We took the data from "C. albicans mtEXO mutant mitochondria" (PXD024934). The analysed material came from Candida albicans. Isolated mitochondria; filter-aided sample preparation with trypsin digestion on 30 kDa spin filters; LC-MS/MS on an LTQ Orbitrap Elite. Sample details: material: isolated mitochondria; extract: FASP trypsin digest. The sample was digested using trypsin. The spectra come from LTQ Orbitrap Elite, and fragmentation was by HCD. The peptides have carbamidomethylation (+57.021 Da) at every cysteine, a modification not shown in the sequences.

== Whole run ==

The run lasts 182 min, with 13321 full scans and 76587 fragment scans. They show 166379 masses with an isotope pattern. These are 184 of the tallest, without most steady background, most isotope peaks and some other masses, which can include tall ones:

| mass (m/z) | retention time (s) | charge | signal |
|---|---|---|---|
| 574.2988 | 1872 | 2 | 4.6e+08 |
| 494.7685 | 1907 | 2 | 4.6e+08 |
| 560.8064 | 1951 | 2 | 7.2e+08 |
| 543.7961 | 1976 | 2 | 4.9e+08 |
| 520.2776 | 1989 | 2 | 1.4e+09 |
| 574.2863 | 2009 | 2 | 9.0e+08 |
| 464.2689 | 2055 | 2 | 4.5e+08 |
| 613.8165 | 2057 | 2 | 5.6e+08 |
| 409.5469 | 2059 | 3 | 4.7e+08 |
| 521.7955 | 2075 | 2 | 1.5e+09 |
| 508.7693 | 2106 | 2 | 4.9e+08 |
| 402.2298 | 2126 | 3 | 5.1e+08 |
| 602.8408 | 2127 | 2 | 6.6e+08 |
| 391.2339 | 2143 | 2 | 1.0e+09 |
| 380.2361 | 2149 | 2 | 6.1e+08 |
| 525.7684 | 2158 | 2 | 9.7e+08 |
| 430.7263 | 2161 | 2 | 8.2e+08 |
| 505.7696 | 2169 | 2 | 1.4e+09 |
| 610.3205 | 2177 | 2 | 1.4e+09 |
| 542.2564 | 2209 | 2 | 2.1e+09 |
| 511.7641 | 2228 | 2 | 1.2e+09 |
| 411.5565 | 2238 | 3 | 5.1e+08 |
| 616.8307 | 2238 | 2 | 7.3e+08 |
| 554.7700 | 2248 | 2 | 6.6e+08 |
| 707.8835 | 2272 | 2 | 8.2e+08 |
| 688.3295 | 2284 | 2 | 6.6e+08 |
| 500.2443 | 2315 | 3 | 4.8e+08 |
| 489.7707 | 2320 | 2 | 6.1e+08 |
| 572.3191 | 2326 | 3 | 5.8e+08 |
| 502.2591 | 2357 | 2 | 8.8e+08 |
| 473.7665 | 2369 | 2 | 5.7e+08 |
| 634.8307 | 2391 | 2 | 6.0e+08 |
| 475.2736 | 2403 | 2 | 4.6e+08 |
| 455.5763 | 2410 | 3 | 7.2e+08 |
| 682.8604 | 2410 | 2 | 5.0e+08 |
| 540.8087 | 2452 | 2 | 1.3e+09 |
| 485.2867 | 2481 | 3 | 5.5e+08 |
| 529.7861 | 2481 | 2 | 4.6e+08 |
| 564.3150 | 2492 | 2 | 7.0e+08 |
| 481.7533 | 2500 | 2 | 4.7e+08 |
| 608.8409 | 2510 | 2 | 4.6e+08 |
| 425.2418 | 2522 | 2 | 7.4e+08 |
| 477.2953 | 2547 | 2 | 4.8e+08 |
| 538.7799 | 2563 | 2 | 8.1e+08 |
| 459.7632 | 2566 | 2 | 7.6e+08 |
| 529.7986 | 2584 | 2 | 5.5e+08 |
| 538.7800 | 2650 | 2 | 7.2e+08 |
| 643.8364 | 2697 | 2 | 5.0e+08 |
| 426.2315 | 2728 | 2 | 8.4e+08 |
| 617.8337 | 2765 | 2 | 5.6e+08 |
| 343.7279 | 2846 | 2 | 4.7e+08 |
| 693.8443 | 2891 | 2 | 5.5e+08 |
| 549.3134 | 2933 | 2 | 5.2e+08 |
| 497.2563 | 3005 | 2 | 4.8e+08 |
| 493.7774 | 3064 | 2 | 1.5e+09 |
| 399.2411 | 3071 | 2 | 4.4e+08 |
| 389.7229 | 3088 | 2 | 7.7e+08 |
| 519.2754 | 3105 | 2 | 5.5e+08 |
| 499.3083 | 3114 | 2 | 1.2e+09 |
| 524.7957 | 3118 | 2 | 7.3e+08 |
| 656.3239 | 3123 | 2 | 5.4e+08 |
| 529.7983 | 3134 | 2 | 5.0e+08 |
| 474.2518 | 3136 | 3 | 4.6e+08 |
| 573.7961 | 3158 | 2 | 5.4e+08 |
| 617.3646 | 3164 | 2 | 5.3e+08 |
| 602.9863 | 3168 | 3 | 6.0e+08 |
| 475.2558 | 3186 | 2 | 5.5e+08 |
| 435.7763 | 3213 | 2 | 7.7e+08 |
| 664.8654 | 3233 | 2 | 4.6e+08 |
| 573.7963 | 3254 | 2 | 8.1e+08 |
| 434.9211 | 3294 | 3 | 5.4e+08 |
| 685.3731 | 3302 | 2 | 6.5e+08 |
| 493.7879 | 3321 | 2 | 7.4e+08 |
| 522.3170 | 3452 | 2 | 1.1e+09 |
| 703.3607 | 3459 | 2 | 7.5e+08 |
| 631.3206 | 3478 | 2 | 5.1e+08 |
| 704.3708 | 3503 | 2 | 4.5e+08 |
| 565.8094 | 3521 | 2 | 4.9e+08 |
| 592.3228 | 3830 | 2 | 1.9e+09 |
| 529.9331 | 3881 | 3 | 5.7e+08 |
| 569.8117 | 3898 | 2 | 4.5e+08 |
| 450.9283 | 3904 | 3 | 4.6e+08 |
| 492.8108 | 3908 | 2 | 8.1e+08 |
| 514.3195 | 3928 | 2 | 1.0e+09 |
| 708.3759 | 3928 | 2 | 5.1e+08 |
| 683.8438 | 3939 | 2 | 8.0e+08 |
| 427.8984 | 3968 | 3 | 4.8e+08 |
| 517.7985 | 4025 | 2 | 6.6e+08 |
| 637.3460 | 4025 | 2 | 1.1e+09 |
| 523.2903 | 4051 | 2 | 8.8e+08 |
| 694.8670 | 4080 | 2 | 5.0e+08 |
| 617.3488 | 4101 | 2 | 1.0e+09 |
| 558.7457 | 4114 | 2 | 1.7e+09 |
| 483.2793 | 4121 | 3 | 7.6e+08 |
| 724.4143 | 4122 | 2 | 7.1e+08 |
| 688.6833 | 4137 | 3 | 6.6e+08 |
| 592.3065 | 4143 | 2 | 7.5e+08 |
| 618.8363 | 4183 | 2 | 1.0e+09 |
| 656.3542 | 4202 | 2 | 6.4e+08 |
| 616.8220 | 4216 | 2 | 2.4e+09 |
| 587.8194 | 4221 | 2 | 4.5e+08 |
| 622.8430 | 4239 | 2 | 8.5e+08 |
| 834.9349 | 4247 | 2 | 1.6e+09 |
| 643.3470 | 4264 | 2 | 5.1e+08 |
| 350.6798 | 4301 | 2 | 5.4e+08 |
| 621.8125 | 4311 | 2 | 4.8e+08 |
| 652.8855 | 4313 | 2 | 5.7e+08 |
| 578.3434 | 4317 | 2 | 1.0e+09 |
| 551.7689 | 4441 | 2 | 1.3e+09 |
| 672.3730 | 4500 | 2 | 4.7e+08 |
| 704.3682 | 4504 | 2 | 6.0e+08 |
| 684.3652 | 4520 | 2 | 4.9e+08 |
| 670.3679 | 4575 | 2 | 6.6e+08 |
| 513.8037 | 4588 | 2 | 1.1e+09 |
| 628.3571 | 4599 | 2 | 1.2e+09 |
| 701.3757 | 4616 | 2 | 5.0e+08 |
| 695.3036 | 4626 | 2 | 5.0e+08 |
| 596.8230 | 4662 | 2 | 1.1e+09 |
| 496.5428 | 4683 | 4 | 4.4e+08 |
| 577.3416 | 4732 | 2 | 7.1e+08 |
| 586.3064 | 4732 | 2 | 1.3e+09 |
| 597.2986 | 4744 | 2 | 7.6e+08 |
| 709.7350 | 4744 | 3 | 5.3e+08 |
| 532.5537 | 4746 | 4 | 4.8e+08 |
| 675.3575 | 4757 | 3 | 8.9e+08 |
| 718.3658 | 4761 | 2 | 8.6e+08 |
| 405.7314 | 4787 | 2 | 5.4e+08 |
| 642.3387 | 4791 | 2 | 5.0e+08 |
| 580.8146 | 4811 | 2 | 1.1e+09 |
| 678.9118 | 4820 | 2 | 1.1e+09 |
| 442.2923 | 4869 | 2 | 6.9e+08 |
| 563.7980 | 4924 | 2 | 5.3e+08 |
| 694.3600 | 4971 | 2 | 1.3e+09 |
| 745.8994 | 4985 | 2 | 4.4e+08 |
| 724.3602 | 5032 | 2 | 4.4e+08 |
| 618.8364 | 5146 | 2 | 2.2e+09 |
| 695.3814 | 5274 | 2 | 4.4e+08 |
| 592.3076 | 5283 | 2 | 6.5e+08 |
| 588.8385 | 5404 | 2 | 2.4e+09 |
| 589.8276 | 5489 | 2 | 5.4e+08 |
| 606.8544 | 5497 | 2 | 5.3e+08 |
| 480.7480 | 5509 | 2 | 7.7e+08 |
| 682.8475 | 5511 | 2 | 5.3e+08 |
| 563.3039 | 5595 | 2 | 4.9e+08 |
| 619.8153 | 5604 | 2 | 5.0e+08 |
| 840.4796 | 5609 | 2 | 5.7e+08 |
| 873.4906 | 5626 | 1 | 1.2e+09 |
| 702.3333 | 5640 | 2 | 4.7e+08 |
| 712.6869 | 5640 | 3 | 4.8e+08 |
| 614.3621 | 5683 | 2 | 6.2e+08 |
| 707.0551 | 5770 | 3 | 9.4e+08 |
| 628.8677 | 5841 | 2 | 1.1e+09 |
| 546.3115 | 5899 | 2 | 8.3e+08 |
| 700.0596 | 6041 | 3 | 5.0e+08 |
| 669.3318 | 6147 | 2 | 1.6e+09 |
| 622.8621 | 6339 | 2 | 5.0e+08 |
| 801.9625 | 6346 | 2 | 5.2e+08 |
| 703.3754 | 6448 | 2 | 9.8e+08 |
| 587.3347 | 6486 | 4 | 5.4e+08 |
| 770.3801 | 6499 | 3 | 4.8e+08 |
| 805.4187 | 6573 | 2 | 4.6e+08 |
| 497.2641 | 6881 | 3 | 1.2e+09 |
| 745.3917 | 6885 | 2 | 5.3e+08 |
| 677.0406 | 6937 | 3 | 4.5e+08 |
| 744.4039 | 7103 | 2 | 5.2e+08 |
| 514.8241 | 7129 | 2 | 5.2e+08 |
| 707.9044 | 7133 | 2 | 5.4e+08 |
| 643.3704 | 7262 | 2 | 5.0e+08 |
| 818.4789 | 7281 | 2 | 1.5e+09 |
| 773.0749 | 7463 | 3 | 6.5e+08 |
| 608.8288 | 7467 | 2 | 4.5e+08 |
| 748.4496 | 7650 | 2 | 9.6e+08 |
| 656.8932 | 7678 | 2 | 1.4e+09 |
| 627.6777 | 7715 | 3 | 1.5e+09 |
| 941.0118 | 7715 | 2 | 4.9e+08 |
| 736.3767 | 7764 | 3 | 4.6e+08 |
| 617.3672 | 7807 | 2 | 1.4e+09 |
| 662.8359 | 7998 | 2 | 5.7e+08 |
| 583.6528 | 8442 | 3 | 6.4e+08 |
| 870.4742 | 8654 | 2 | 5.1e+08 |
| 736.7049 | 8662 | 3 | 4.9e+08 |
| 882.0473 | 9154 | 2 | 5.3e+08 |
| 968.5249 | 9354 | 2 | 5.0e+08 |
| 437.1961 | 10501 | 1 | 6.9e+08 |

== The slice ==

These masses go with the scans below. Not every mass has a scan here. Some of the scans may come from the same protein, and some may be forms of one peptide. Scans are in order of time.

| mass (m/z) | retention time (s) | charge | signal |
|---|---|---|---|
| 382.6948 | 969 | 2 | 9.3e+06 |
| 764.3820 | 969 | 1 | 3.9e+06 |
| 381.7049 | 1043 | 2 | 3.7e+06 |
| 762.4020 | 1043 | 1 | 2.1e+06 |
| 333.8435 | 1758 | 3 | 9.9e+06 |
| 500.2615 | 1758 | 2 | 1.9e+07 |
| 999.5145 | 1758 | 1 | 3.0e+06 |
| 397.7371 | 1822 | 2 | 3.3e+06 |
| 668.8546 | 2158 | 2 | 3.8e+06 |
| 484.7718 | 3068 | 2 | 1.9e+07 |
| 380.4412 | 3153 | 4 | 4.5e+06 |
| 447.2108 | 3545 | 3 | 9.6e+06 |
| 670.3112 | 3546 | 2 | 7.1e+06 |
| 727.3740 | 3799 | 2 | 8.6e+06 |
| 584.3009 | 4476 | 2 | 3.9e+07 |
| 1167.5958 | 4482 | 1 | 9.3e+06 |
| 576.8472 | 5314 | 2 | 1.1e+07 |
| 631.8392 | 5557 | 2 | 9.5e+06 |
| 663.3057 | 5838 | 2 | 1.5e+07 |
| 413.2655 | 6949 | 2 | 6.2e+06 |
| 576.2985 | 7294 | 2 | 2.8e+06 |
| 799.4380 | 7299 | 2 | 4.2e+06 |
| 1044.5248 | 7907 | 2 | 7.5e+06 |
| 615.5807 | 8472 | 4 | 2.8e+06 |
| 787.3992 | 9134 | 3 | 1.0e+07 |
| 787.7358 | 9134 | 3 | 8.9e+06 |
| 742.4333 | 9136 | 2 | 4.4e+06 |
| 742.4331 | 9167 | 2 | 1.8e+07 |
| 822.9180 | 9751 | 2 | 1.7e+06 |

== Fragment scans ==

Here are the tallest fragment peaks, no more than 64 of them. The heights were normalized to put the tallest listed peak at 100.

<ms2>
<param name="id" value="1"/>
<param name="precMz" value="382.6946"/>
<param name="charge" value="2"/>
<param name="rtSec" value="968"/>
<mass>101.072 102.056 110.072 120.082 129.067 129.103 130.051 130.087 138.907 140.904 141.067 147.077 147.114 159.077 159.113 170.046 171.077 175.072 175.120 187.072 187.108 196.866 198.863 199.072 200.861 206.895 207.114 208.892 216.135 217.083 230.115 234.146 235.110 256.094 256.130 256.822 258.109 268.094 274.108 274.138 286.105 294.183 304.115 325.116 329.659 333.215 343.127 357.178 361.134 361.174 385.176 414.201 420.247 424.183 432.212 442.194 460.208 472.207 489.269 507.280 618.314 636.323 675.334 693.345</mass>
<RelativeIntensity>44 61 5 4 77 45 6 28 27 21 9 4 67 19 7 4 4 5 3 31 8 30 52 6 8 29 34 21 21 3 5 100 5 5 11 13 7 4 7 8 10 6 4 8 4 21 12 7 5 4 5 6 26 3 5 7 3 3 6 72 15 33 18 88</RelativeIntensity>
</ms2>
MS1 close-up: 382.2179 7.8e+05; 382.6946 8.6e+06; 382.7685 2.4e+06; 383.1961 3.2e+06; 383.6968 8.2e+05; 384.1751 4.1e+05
Sequence: AGESSVSK
Probability correct: 0.99
From: Tom7p (TOM7, A0A1D8PQY9)
Fragment assignments: y2+ 234.146; y7+ 693.345; b2+ 129.067; y5+ 507.280; y1+ 147.114; imm E 102.056; y1-H2O+ 129.103; a2+ 101.072; y6+ 636.323; internal-GE 187.072; y1-NH3+ 130.087; y4+ 420.247; y3+ 333.215; y2-H2O+ 216.135; internal-GE-CO 159.077; y7-H2O+ 675.334; y6-H2O+ 618.314; internal-ESS-H2O 286.105; internal-SV 187.108; internal-SV-CO 159.113; b3+ 258.109; y5-H2O+ 489.269; internal-ES-H2O 199.072; internal-SS 175.072; internal-GESS 361.134; a3+ 230.115; internal-ESS 304.115; internal-SSVS 361.174; internal-SS-CO 147.077; internal-ES 217.083

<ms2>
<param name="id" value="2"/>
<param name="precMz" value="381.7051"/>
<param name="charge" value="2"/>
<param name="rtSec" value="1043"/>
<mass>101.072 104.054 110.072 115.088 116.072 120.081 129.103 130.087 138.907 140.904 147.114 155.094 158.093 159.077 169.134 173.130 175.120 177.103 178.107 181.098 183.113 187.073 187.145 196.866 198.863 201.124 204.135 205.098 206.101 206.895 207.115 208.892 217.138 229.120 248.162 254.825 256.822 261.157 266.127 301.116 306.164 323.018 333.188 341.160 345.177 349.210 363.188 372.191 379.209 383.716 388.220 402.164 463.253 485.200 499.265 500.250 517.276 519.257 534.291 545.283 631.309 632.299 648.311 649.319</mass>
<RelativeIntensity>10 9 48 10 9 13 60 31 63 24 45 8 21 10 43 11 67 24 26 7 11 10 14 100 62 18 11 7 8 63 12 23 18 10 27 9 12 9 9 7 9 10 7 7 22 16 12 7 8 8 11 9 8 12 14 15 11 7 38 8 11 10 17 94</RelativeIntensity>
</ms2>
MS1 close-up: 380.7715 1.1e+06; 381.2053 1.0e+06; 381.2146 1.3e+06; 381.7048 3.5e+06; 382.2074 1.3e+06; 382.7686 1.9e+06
Sequence: IDANTTK
Probability correct: 0.98
From: Mitochondrial 54S ribosomal protein MRPL1 (CAALFM_C500030WA, A0A1D8PMT8)
Fragment assignments: y6+ 649.319; y1-H2O+ 129.103; y1+ 147.114; y5+ 534.291; y1-NH3+ 130.087; y2+ 248.162; a2+ 201.124; y3+ 349.210; y6-H2O+ 631.309; b2+ 229.120; internal-DANT 402.164; y4+ 463.253; internal-DAN 301.116

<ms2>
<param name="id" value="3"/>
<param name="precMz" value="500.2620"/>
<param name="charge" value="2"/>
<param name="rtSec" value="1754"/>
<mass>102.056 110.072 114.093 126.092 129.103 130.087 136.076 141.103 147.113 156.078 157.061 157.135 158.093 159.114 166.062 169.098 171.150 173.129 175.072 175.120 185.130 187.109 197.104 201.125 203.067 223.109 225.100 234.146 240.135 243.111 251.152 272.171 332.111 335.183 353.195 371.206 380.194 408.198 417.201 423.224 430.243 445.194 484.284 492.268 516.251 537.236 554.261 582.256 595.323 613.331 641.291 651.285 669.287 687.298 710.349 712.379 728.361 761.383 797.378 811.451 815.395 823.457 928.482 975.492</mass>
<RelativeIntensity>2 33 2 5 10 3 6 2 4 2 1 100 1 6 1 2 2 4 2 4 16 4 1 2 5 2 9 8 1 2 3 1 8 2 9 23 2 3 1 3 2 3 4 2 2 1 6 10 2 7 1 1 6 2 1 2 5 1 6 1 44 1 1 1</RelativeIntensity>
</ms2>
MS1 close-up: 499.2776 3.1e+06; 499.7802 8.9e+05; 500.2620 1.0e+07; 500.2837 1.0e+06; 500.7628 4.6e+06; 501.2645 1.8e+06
Sequence: AISDEIHSK
Probability correct: 0.99
From: Mitochondrial 54S ribosomal protein MRPL1 (CAALFM_C500030WA, A0A1D8PMT8)
Fragment assignments: a2+ 157.135; y7+ 815.395; imm H 110.072; y3+ 371.206; b2+ 185.130; y1-H2O+ 129.103; internal-HS 225.100; y3-H2O+ 353.195; internal-SDE 332.111; y2+ 234.146; y5+ 613.331; y7-H2O+ 797.378; y6+ 728.361; internal-SD 203.067; y1+ 147.113; y4+ 484.284; internal-IS-CO 173.129; y1-NH3+ 130.087; internal-IH 251.152; internal-ISDE 445.194; y7++ 408.198; imm E 102.056; internal-EIH 380.194; y5-H2O+ 595.323; internal-IS 201.125; internal-SD-CO 175.072; y8+ 928.482; internal-HS-CO 197.104; y6-H2O+ 710.349

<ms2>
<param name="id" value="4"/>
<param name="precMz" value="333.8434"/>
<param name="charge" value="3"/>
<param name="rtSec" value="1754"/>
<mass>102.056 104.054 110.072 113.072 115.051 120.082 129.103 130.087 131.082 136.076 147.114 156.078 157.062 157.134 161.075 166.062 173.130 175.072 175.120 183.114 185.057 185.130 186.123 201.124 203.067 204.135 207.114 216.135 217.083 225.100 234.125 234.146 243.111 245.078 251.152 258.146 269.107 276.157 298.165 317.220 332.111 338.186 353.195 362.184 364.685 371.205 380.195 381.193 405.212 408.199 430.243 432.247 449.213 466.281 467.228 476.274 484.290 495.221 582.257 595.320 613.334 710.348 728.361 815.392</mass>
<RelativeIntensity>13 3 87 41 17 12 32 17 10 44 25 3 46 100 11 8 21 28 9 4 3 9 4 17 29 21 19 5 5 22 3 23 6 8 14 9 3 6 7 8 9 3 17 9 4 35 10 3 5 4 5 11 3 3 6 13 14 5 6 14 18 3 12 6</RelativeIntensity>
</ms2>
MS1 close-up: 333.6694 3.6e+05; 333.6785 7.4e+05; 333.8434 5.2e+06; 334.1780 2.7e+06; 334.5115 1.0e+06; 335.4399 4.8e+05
Same neutral mass as scan 3, at another charge and at about the same time. The peaks in common include scan 3's y1+, y2+, y3+, y4+, y5+, y6+, y7+ and y7++.
Sequence: AISDEIHSK
Probability correct: 0.99
From: Mitochondrial 54S ribosomal protein MRPL1 (CAALFM_C500030WA, A0A1D8PMT8)
Fragment assignments: a2+ 157.134; imm H 110.072; y3+ 371.205; y1-H2O+ 129.103; internal-SD 203.067; internal-SD-CO 175.072; y1+ 147.114; y2+ 234.146; internal-HS 225.100; internal-IS-CO 173.130; y5+ 613.334; y1-NH3+ 130.087; internal-IS 201.124; y3-H2O+ 353.195; y4+ 484.290; internal-IH 251.152; y5-H2O+ 595.320; imm E 102.056; y6+ 728.361; internal-EIH 380.195; b2+ 185.130; internal-SDE 332.111; internal-EIH-H2O 362.184; internal-DE 245.078; y5-H2O++ 298.165; internal-EIHS 467.228; y7+ 815.392; internal-DEIH 495.221; internal-DE-CO 217.083; y2-H2O+ 216.135; y7++ 408.199; y6++ 364.685; internal-IS-H2O 183.114; y4-H2O+ 466.281; internal-IHS 338.186; internal-SD-H2O 185.057; y6-H2O+ 710.348

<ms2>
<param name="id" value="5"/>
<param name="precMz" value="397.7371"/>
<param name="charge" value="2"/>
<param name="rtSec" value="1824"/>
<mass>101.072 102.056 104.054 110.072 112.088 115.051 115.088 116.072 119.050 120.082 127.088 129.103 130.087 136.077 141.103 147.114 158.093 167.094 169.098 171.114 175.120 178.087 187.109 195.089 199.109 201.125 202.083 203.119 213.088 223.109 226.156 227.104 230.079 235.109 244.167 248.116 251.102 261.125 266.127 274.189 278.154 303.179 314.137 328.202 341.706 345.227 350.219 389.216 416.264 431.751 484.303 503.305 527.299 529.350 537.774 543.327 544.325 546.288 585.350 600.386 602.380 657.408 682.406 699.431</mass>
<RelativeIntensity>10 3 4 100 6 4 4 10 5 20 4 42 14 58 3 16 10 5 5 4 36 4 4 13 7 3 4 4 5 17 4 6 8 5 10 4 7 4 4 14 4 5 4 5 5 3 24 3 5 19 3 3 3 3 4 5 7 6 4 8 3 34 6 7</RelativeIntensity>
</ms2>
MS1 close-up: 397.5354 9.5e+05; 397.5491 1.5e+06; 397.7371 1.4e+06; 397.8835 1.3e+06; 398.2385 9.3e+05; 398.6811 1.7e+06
Sequence: HGAALGLR
Probability correct: 0.99
From: TATA-binding protein-associated factor mot1 (CAALFM_C204500WA, A0A1D8PH70)
Fragment assignments: imm H 110.072; y1+ 175.120; y7+ 657.408; b2+ 195.089; y1-NH3+ 158.093; y6+ 600.386; imm R-NH3 112.088; a2+ 167.094; y3-NH3+ 328.202; b3-H2O+ 248.116; b3+ 266.127; y5+ 529.350; y3+ 345.227

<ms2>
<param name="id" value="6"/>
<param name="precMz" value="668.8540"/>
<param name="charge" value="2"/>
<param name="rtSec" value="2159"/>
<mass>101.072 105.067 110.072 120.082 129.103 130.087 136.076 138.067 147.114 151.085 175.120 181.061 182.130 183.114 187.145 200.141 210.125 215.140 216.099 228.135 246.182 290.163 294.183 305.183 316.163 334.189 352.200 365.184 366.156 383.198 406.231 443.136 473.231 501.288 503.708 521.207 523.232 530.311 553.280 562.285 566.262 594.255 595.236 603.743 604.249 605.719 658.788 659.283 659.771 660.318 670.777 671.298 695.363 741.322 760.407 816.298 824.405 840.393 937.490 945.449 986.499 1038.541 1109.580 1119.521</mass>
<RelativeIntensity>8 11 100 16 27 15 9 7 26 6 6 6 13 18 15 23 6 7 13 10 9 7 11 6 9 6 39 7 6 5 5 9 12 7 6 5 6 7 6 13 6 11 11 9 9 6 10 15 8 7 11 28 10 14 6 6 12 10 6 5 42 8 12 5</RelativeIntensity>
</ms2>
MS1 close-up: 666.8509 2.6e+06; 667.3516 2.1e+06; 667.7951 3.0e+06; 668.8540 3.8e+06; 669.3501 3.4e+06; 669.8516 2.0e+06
Sequence: QVATLESTTTGTK
Probability correct: 0.99
From: Very-long-chain (3R)-3-hydroxyacyl-CoA dehydratase (FOB64_000081, A0A8H6C3P3)
Fragment assignments: y1-H2O+ 129.103; y1+ 147.114; a2+ 200.141; y1-NH3+ 130.087; y8+ 824.405; y11+ 1109.580; y7+ 695.363; b2+ 228.135; a1+ 101.072; y10+ 1038.541; b2-H2O+ 210.125; y9+ 937.490; y3+ 305.183; b4-NH3+ 383.198; y4+ 406.231

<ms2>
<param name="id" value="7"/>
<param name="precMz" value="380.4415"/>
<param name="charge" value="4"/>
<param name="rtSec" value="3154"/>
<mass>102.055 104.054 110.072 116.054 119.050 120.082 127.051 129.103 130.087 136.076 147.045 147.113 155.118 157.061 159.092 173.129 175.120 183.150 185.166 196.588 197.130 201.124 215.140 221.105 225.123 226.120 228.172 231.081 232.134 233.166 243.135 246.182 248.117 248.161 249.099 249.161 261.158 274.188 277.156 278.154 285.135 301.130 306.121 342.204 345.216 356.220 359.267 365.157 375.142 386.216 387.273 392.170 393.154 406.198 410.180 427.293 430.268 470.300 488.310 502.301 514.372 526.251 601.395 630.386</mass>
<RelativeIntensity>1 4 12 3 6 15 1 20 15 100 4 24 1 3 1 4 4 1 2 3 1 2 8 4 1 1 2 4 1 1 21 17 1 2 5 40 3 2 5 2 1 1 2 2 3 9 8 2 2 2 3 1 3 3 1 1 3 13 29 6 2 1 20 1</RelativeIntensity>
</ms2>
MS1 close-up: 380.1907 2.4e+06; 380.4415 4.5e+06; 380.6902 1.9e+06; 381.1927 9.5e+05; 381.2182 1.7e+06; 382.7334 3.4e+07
Sequence: QHGSLGNYHFVMK at M+1
Probability correct: 0.60
From: CAP1-binding-protein (YBP1, Q5AKU3), if the peptide is right
Fragment assignments: imm Y 136.076; y1+ 147.113; y1-H2O+ 129.103; imm F 120.082; y1-NH3+ 130.087; imm H 110.072; b2-NH3+ 249.099; imm M 104.054; internal-SL-CO 173.129; b4-NH3+ 393.154; b4-H2O++ 196.588; y2+ 278.154; b3-NH3+ 306.121; internal-SL 201.124; b4-H2O+ 392.170; b4+ 410.180; b2-H2O+ 248.117; internal-YH 301.130; internal-HF 285.135

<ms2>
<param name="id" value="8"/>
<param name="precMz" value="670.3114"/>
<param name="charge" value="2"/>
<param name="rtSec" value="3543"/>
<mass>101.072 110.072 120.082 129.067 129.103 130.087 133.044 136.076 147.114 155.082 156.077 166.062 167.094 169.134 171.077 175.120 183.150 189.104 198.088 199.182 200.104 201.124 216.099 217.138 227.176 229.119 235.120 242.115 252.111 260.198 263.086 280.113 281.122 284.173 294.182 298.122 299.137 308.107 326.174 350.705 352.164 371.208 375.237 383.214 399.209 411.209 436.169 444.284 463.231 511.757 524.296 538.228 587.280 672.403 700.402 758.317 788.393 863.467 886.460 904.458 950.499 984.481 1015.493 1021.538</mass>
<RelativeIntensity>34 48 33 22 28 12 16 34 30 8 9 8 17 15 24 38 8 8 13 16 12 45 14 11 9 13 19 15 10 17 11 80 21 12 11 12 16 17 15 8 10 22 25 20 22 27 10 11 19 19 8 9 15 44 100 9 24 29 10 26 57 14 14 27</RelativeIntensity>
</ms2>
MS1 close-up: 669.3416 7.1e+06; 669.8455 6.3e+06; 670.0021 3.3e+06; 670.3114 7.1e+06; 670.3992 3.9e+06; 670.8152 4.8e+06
Sequence: CFQGFITDSHK
Probability correct: 0.99
From: CAP1-binding-protein (YBP1, Q5AKU3)
Fragment assignments: a2+ 280.113; imm H 110.072; imm Q 101.072; imm F 120.082; y1+ 147.114; y1-H2O+ 129.103; y8+ 904.458; y3+ 371.208; b2+ 308.107; a1+ 133.044; y5+ 587.280; y9-NH3+ 1015.493; y2+ 284.173; y1-NH3+ 130.087; y8-H2O+ 886.460; b3+ 436.169

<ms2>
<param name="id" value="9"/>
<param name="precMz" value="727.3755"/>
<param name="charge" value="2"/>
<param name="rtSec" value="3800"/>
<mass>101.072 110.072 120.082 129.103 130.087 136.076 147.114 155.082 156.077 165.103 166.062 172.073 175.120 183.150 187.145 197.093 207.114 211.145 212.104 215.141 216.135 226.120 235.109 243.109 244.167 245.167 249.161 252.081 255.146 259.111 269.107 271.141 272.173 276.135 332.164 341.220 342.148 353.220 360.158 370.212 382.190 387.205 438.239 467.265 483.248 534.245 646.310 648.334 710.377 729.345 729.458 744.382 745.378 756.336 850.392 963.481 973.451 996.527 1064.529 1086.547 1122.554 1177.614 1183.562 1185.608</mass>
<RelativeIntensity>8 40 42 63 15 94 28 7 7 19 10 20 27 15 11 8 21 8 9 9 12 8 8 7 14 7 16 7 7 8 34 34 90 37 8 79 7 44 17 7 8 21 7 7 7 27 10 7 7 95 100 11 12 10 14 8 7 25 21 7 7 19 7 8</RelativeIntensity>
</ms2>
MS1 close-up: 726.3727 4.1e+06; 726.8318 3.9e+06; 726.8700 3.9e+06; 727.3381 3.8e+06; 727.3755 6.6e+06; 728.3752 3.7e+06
Sequence: FQITLSDESKER at M+1
Probability correct: 0.90
From: Tom7p (TOM7, A0A1D8PQY9)
Fragment assignments: imm F 120.082; b2+ 276.135; y1+ 175.120; y9+ 1064.529; y10+ 1177.614; y7+ 850.392; b2-NH3+ 259.111; y8+ 963.481; imm Q 101.072; y5+ 648.334

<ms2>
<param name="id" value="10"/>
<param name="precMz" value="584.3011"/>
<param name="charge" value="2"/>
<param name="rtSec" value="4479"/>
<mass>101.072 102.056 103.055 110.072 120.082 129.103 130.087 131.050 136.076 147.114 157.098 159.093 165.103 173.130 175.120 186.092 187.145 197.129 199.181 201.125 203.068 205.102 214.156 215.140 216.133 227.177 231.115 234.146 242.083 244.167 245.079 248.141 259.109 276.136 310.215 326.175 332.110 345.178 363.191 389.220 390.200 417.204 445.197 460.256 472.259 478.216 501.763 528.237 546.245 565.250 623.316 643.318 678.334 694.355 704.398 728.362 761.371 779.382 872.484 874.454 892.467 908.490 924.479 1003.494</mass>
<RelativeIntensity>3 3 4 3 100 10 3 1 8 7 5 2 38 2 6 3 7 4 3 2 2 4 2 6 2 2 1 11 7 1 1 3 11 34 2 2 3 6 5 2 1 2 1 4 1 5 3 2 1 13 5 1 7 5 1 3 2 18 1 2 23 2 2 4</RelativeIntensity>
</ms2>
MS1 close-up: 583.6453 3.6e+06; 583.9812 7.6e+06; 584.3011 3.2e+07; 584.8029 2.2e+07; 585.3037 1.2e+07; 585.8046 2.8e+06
Sequence: FQITLSDESK
Probability correct: 0.99
From: Tom7p (TOM7, A0A1D8PQY9)
Fragment assignments: imm F 120.082; b2+ 276.136; y8+ 892.467; y7+ 779.382; y5+ 565.250; b2-NH3+ 259.109; y2+ 234.146; y1-H2O+ 129.103; internal-IT-CO 187.145; y6+ 678.334; y1+ 147.114; internal-IT 215.140; y3-H2O+ 345.178; y3+ 363.191; y4+ 478.216; y9-NH3+ 1003.494; internal-IT-H2O 197.129; internal-SDE 332.110; y1-NH3+ 130.087; imm Q 101.072; y9-H2O++ 501.763; a2+ 248.141; imm E 102.056; y8-H2O+ 874.454; y2-H2O+ 216.133; internal-LS 201.125; y7-H2O+ 761.371; internal-SD 203.068; b3+ 389.220; internal-LS-CO 173.130; internal-DE 245.079; internal-LSDE 445.197; b4-H2O+ 472.259

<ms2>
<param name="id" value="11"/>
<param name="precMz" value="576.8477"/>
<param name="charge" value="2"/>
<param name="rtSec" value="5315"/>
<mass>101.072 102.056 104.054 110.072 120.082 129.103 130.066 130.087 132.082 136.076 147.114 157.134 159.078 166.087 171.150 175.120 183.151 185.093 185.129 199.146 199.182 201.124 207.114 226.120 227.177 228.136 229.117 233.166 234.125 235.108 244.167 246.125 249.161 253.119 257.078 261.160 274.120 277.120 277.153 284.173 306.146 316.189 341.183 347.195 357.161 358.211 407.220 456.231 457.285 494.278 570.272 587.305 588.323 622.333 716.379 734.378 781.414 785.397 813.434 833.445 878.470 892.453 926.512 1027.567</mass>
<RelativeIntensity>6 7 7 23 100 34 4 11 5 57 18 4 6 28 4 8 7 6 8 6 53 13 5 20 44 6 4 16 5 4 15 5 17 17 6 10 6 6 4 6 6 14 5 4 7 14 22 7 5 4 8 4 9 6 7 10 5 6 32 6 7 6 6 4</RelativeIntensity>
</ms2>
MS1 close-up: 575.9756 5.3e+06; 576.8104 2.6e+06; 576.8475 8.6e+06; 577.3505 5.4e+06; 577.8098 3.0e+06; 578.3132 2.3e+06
Sequence: LIIPQMVNPK
Probability correct: 0.99
From: CAP1-binding-protein (YBP1, Q5AKU3)
Fragment assignments: a2+ 199.182; b2+ 227.177; y1-H2O+ 129.103; y7+ 813.434; y7++ 407.220; y1+ 147.114; y2+ 244.167; y3+ 358.211; y1-NH3+ 130.087; y5+ 588.323; internal-PQMVN 570.272; imm M 104.054; internal-PQM 357.161; y6+ 716.379; internal-PQMV 456.231; y8+ 926.512; imm Q 101.072; y4+ 457.285; y3-NH3+ 341.183

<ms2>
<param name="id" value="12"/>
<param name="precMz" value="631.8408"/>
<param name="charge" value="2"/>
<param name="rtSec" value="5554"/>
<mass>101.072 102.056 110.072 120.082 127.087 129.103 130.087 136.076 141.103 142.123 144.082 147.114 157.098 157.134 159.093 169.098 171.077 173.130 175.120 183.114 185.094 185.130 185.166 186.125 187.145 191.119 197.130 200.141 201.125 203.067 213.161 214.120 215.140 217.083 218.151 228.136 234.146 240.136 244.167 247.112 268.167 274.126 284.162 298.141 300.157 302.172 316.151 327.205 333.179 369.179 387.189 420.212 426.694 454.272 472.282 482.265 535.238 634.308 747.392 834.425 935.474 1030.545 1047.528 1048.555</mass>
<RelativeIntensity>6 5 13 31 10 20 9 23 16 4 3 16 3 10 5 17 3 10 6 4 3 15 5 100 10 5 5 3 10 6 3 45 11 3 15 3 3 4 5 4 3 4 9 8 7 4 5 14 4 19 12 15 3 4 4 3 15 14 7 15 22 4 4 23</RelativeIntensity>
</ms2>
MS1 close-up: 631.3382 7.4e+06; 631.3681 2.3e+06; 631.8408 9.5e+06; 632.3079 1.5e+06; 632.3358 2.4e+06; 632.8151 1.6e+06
Sequence: NVLTSIVDSDAK at M+1
Probability correct: 0.99
From: CAP1-binding-protein (YBP1, Q5AKU3)
Fragment assignments: a2+ 186.125; b2+ 214.120; y10+ 1048.555; y9+ 935.474; y1-H2O+ 129.103; y1+ 147.114; y4+ 420.212; y2+ 218.151; y5+ 535.238; y8+ 834.425; y6+ 634.308; b3+ 327.205; internal-LT 215.140; y2-NH3+ 201.125; internal-LT-CO 187.145; internal-LTS-H2O 284.162; y1-NH3+ 130.087; y7+ 747.392; internal-DS 203.067; internal-LT-H2O 197.130; y3-NH3+ 316.151; internal-VL-CO 185.166; internal-LTS 302.172; y3+ 333.179; y10-H2O+ 1030.545; y2-H2O+ 200.141; internal-VL 213.161

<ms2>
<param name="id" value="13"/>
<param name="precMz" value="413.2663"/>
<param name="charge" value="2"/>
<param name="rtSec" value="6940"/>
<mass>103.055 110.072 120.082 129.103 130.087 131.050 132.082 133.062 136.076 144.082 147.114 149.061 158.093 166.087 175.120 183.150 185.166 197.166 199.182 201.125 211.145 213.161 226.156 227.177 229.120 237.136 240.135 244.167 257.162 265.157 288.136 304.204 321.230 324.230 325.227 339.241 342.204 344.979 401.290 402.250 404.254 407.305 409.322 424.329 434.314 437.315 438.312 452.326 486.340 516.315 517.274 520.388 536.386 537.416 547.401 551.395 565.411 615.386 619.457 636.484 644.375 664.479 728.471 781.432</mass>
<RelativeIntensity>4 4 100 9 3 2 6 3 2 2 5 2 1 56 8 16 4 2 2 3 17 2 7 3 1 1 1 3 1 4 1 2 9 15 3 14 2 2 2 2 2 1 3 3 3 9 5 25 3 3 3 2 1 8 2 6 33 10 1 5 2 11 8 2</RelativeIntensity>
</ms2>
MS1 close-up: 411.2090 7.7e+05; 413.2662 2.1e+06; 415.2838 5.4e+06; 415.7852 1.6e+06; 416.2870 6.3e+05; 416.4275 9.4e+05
Sequence: not identified

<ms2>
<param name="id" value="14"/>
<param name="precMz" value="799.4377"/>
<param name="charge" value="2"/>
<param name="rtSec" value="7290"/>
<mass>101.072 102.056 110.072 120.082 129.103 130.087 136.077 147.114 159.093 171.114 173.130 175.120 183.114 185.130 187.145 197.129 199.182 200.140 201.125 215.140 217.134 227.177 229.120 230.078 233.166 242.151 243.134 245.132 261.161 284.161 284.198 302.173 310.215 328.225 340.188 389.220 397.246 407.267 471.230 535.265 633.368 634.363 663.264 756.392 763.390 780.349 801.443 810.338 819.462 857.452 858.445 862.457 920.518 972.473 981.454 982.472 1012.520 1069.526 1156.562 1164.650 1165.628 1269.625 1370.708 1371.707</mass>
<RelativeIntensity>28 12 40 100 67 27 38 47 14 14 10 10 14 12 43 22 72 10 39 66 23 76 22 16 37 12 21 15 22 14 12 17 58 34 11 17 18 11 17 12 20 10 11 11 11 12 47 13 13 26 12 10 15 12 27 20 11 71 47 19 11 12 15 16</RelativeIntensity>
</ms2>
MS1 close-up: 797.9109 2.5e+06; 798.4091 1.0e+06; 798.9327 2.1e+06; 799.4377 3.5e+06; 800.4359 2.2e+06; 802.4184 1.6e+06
Sequence: LLTLSPDTGYEFIK at M+1
Probability correct: 0.99
From: CAP1-binding-protein (YBP1, Q5AKU3)
Fragment assignments: imm F 120.082; b2+ 227.177; a2+ 199.182; y9+ 1069.526; y1-H2O+ 129.103; internal-LT 215.140; b3-H2O+ 310.215; y10+ 1156.562; y1+ 147.114; internal-LT-CO 187.145; internal-LS 201.125; imm Y 136.077; internal-FI-CO 233.166; b3+ 328.225; y1-NH3+ 130.087; y7+ 857.452; internal-FI 261.161; internal-LT-H2O 197.129; internal-TLS 302.173; y12+ isotope 1371.707; y12+ 1370.708; internal-LS-H2O 183.114; internal-TLS-H2O 284.161; imm E 102.056; y9++ 535.265; y8+ 972.473; y3+ 407.267; y6+ 756.392; internal-PDTGYE 663.264; internal-LS-CO 173.130

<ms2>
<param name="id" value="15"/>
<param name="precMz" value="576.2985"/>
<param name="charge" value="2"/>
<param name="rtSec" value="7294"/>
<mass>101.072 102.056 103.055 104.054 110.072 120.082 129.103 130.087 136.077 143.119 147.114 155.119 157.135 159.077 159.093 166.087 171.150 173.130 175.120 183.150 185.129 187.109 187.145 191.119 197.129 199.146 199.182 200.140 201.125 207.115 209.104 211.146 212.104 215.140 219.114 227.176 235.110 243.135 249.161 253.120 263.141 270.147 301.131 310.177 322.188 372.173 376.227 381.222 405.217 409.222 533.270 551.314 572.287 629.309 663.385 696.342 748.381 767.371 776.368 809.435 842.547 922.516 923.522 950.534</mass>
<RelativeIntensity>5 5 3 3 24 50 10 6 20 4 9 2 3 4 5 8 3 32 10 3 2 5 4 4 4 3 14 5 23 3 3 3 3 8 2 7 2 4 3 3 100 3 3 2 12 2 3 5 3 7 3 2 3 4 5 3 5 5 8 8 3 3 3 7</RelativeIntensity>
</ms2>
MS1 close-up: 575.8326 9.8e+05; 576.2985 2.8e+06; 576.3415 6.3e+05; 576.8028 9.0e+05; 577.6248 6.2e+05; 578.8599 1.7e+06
Sequence: TVAHYGFIPF
Probability correct: 0.99
From: Tom7p (TOM7, A0A1D8PQY9)
Fragment assignments: y2+ 263.141; imm F 120.082; a2+ 173.130; imm H 110.072; b2+ 201.125; imm Y 136.077; y1+ 166.087; b4+ 409.222; b6+ 629.309; b5+ 572.287; internal-AH 209.104; internal-HY 301.131; internal-IP 211.146; y3+ 376.227; internal-IP-CO 183.150

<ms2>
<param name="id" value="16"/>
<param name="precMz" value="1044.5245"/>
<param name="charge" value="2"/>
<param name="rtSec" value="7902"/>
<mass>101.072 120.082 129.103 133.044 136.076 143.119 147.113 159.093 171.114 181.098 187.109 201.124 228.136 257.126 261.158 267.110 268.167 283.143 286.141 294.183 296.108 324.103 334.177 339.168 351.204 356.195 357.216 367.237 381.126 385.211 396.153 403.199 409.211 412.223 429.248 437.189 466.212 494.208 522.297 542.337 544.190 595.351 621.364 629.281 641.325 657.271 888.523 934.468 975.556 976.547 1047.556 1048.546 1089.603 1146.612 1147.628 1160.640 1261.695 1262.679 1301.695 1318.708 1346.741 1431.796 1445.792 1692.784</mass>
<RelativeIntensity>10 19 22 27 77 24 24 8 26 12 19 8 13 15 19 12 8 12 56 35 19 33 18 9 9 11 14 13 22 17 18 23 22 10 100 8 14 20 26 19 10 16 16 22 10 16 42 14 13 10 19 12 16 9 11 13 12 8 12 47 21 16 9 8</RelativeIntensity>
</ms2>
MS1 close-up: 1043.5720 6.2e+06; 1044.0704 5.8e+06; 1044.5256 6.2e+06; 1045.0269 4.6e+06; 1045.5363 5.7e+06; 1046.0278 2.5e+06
Sequence: LGYCYIGTANSPGLVIDFK
Probability correct: 0.90
From: Mitochondrial 54S ribosomal protein MRPL1 (CAALFM_C500030WA, A0A1D8PMT8)
Fragment assignments: imm Y 136.076; y13+ 1318.708; y8+ 888.523; y2+ 294.183; imm C(cam) 133.044; y4+ 522.297; b2+ 171.114; y1+ 147.113; a2+ 143.119; a5+ 629.281; y3+ 409.211; internal-GYC 381.126; y1-H2O+ 129.103; b4+ 494.208; imm F 120.082; b3+ 334.177; b5+ 657.271; internal-PGLVID 595.351; y5+ 621.364; y10+ 1089.603; y14+ 1431.796; a4+ 466.212; y9+ 975.556; internal-PGLV 367.237; y11+ 1160.640; y12+ 1261.695; y13-NH3+ 1301.695; internal-GYCY 544.190; internal-CYI 437.189; internal-PGL 268.167

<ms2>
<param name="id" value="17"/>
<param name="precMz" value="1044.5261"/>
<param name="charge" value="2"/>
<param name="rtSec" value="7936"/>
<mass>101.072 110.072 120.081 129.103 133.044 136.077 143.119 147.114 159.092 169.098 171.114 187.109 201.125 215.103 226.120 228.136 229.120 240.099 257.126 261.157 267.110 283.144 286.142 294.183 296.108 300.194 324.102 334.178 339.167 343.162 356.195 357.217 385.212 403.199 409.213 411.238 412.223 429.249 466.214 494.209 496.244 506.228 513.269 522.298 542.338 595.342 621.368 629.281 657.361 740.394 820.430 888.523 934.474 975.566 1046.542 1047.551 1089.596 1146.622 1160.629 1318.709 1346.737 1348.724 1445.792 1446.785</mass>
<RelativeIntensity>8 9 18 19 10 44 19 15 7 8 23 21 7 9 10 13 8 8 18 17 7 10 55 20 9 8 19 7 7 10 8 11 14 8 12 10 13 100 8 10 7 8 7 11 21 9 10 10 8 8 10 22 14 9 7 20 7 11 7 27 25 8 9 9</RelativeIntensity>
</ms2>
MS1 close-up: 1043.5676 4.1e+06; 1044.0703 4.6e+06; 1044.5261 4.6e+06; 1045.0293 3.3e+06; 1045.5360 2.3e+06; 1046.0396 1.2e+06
Same precursor as scan 16. Recurring here: that scan's y3+, y4+, y5+, y8+, y9+, y10+, y11+ and y13+.
Sequence: LGYCYIGTANSPGLVIDFK
Probability correct: 0.90
From: Mitochondrial 54S ribosomal protein MRPL1 (CAALFM_C500030WA, A0A1D8PMT8)
Fragment assignments: imm Y 136.077; y13+ 1318.709; b2+ 171.114; y8+ 888.523; y2+ 294.183; a2+ 143.119; y1-H2O+ 129.103; imm F 120.081; y1+ 147.114; y3+ 409.213; y4+ 522.298; y5+ 621.368; b4+ 494.209; imm C(cam) 133.044; y9+ 975.566; a4+ 466.214; b3+ 334.178; y11+ 1160.629; y10+ 1089.596

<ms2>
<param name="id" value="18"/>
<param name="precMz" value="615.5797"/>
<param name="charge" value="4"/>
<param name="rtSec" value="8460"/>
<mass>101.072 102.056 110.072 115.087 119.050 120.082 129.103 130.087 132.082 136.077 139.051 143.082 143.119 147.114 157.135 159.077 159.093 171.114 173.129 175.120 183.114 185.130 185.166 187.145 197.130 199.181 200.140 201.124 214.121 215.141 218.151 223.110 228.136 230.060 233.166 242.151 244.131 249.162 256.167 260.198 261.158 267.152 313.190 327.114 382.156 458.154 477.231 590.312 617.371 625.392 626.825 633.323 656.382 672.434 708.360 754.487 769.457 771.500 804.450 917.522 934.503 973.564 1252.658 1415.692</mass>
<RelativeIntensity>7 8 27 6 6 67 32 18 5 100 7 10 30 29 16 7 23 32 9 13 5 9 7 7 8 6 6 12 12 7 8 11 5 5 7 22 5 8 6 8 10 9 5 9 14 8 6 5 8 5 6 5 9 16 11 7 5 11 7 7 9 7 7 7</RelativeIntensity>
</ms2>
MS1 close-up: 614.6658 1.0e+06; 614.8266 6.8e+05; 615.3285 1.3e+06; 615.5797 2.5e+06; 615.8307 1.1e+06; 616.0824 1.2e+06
Sequence: YSNEEKEQLLGHILTILSENK at M+1
Probability correct: 0.90
From: CAP1-binding-protein (YBP1, Q5AKU3)
Fragment assignments: imm Y 136.077; y1-H2O+ 129.103; y1+ 147.114; imm H 110.072; y1-NH3+ 130.087; a2+ 223.110; y2+ 261.158; imm E 102.056; imm Q 101.072; y8+ 917.522; y7+ 804.450; y4+ 477.231; y5+ 590.312; y2-NH3+ 244.131

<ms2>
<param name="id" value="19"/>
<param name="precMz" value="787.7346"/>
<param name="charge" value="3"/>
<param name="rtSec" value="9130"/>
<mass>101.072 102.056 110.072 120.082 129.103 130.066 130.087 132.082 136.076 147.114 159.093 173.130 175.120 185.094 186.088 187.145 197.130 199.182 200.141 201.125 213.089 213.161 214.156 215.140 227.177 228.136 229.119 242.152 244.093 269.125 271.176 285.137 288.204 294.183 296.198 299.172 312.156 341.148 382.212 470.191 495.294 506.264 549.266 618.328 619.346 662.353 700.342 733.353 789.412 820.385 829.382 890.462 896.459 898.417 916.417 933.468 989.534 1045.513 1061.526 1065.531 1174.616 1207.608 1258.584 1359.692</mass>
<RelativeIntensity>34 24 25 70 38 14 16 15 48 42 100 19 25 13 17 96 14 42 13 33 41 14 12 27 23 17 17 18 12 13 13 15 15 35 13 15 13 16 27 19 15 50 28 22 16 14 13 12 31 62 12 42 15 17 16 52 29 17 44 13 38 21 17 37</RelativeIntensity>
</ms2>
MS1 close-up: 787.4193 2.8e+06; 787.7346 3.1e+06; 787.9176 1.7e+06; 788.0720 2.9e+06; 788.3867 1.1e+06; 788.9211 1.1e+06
Sequence: HFSLTNESLNDLVDLINNSSK at M+1
Probability correct: 0.99
From: CAP1-binding-protein (YBP1, Q5AKU3)
Fragment assignments: imm F 120.082; y8+ 890.462; y1+ 147.114; y1-H2O+ 129.103; y9+ 989.534; y5+ 549.266; imm H 110.072; imm E 102.056; b8-H2O+ 898.417; b11+ 1258.584; y1-NH3+ 130.087; b8+ 916.417; b2+ 285.137; y6+ 662.353; b6+ 700.342; b7+ 829.382

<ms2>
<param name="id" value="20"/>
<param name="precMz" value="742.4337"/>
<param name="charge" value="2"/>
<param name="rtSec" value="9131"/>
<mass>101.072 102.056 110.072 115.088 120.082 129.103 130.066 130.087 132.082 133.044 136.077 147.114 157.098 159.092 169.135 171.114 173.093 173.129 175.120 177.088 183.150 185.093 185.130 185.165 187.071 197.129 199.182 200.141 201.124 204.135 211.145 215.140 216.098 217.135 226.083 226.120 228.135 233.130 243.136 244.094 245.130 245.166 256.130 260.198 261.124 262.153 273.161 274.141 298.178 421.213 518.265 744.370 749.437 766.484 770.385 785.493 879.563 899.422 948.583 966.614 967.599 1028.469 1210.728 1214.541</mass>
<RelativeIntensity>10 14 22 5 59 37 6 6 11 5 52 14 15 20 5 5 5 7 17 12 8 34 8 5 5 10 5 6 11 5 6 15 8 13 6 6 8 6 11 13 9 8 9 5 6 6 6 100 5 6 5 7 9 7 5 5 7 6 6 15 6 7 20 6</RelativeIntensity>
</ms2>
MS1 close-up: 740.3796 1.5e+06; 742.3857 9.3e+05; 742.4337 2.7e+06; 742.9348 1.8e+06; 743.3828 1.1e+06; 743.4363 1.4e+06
Sequence: KPSILNLLSPFPSA
Probability correct: 0.90
From: Tom7p (TOM7, A0A1D8PQY9)
Fragment assignments: y3+ 274.141; imm F 120.082; b11+ 1210.728; b9+ 966.614; y2+ 177.088; y3-H2O+ 256.130; b7+ 766.484; b8+ 879.563; y4+ 421.213; b9-H2O+ 948.583; y5+ 518.265; internal-PSI 298.178

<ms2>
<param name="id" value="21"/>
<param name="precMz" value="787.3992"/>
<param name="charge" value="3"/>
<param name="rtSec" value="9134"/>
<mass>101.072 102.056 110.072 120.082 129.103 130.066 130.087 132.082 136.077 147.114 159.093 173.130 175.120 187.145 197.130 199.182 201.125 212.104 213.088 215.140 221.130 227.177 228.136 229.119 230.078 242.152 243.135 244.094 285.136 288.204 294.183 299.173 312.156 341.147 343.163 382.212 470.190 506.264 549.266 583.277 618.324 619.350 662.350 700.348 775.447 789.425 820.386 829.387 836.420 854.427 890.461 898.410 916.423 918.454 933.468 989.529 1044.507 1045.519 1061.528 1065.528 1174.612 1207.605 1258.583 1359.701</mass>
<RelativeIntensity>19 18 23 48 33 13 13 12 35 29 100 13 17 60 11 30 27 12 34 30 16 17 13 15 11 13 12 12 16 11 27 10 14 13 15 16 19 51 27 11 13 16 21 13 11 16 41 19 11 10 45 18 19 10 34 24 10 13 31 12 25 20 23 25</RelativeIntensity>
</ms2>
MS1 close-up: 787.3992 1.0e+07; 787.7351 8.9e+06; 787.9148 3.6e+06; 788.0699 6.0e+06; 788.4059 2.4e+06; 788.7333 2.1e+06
Sequence: HFSLTNESLNDLVDLINNSSK
Probability correct: 0.99
From: CAP1-binding-protein (YBP1, Q5AKU3)
Fragment assignments: imm F 120.082; y8+ 890.461; y1-H2O+ 129.103; y1+ 147.114; y5+ 549.266; y9+ 989.529; imm H 110.072; b11+ 1258.583; y6+ 662.350; b8+ 916.423; b7+ 829.387; b8-H2O+ 898.410; imm E 102.056; b2+ 285.136; internal-LND 343.163; b6+ 700.348; y1-NH3+ 130.087

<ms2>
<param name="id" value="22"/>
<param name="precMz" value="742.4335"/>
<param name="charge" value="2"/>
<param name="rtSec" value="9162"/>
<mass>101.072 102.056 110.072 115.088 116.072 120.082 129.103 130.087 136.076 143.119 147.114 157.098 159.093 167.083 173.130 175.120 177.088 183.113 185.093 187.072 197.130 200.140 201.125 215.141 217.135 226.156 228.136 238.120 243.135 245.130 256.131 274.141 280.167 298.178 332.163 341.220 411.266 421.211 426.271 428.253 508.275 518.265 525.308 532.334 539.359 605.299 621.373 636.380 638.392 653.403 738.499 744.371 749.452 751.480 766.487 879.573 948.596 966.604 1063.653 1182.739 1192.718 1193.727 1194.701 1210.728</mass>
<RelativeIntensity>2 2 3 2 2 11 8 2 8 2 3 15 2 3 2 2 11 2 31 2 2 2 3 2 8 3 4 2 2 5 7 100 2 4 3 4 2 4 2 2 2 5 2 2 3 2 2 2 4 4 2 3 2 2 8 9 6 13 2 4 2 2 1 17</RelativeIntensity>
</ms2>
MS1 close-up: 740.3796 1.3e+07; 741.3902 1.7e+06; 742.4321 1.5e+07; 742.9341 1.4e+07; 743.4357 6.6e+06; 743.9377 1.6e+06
Same precursor as scan 20. Recurring here: scan 20's b7+, b8+, b9+, b11+, y2+, y3+, y4+ and y5+.
Sequence: KPSILNLLSPFPSA
Probability correct: 0.99
From: Tom7p (TOM7, A0A1D8PQY9)
Fragment assignments: y3+ 274.141; internal-PS 185.093; b11+ 1210.728; internal-PS-CO 157.098; b9+ 966.604; y2+ 177.088; imm F 120.082; b8+ 879.573; internal-PF-CO 217.135; b7+ 766.487; y3-H2O+ 256.131; b9-H2O+ 948.596; internal-PF 245.130; y5+ 518.265; b6+ 653.403; internal-PSILNL 638.392; internal-LN 228.136; internal-PSI 298.178; a11+ 1182.739; internal-ILN 341.220; y4+ 421.211; internal-SI 201.125; b2+ 226.156; internal-SPF 332.163; internal-PS-H2O 167.083; b5+ 539.359; b11-H2O+ isotope 1193.727; internal-PSI-H2O 280.167; b10++ 532.334; internal-PSILN 525.308; internal-PSIL 411.266; y6+ 605.299; internal-SI-CO 173.130; b4+ 426.271; internal-LN-CO 200.140; internal-SILN 428.253; b11-H2O+ 1192.718; internal-SI-H2O 183.113; b6-NH3+ 636.380; b10+ 1063.653

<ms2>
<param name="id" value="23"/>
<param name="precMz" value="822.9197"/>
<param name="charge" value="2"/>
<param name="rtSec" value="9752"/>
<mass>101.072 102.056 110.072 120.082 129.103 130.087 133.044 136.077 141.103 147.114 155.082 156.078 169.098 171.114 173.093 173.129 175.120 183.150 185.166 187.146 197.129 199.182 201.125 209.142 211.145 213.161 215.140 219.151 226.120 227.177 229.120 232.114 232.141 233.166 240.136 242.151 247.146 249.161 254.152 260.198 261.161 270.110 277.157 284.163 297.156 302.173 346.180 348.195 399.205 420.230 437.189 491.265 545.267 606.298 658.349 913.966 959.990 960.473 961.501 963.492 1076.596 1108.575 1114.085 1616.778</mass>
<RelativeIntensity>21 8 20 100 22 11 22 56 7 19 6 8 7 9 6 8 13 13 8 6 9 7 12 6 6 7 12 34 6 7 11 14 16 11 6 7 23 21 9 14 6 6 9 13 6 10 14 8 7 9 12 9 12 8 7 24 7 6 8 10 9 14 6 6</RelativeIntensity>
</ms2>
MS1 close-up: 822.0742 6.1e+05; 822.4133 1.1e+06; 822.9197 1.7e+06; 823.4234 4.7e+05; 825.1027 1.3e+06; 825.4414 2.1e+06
Sequence: LYCVFELIDACLK at M+1
Probability correct: 0.99
From: CAP1-binding-protein (YBP1, Q5AKU3)
Fragment assignments: imm F 120.082; imm Y 136.077; imm C(cam) 133.044; y1-H2O+ 129.103; a2+ 249.161; y1+ 147.114; y9+ 1108.575; y2+ 260.198; b3+ 437.189; y1-NH3+ 130.087; y4+ 491.265; y3+ 420.230; b2+ 277.157; y8+ 961.501; y5+ 606.298; imm E 102.056

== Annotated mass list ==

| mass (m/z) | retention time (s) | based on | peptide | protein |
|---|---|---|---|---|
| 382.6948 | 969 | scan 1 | AGESSVSK | TOM7 |
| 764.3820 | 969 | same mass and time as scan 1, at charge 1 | AGESSVSK | TOM7 |
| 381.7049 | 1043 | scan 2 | IDANTTK | Mitochondrial 54S ribosomal protein MRPL1 (A0A1D8PMT8) |
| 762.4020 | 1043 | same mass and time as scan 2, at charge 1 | IDANTTK | Mitochondrial 54S ribosomal protein MRPL1 (A0A1D8PMT8) |
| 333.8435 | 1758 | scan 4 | AISDEIHSK | Mitochondrial 54S ribosomal protein MRPL1 (A0A1D8PMT8) |
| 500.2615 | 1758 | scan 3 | AISDEIHSK | Mitochondrial 54S ribosomal protein MRPL1 (A0A1D8PMT8) |
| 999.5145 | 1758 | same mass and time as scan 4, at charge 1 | AISDEIHSK | Mitochondrial 54S ribosomal protein MRPL1 (A0A1D8PMT8) |
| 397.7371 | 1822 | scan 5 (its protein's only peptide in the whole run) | HGAALGLR | TATA-binding protein-associated factor mot1 (A0A1D8PH70) (rests on one peptide) |
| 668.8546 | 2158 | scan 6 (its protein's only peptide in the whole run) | QVATLESTTTGTK | Very-long-chain (3R)-3-hydroxyacyl-CoA dehydratase (A0A8H6C3P3) (rests on one peptide) |
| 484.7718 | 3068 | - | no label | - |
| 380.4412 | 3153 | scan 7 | QHGSLGNYHFVMK at M+1 (uncertain) | YBP1, if the peptide is right |
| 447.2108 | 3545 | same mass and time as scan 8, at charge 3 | CFQGFITDSHK | YBP1 |
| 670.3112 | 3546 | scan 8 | CFQGFITDSHK | YBP1 |
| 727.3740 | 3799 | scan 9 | FQITLSDESKER at M+1 | TOM7 |
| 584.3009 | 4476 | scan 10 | FQITLSDESK | TOM7 |
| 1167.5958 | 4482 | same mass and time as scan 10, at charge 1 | FQITLSDESK | TOM7 |
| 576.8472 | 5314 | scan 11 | LIIPQMVNPK | YBP1 |
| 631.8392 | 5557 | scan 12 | NVLTSIVDSDAK at M+1 | YBP1 |
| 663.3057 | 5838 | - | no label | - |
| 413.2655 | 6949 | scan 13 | no label | - |
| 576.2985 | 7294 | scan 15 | TVAHYGFIPF | TOM7 |
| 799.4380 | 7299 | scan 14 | LLTLSPDTGYEFIK at M+1 | YBP1 |
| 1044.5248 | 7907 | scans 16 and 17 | LGYCYIGTANSPGLVIDFK | Mitochondrial 54S ribosomal protein MRPL1 (A0A1D8PMT8) |
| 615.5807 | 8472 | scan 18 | YSNEEKEQLLGHILTILSENK at M+1 | YBP1 |
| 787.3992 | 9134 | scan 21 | HFSLTNESLNDLVDLINNSSK | YBP1 |
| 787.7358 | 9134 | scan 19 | HFSLTNESLNDLVDLINNSSK at M+1 | YBP1 |
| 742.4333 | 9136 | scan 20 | KPSILNLLSPFPSA | TOM7 |
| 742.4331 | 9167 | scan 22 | KPSILNLLSPFPSA | TOM7 |
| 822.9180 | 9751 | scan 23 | LYCVFELIDACLK at M+1 | YBP1 |

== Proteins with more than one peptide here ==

- Scans 1, 9, 10, 15, 20 and 22: 5 peptides of Tom7p (TOM7, A0A1D8PQY9). These scans cover residues 2-21, 31-40 and 52-65 of its 65 residues.
- Scans 2, 3, 4, 16 and 17: 3 peptides of Mitochondrial 54S ribosomal protein MRPL1 (CAALFM_C500030WA, A0A1D8PMT8). These scans cover residues 232-247 and 251-269 of its 269 residues.
- Scans 8, 11, 12, 14, 18, 19, 21 and 23: 7 peptides of CAP1-binding-protein (YBP1, Q5AKU3). These scans cover residues 34-54, 139-151, 295-305, 337-348, 388-397, 469-482 and 543-563 of its 643 residues. Scan 7 may belong here too.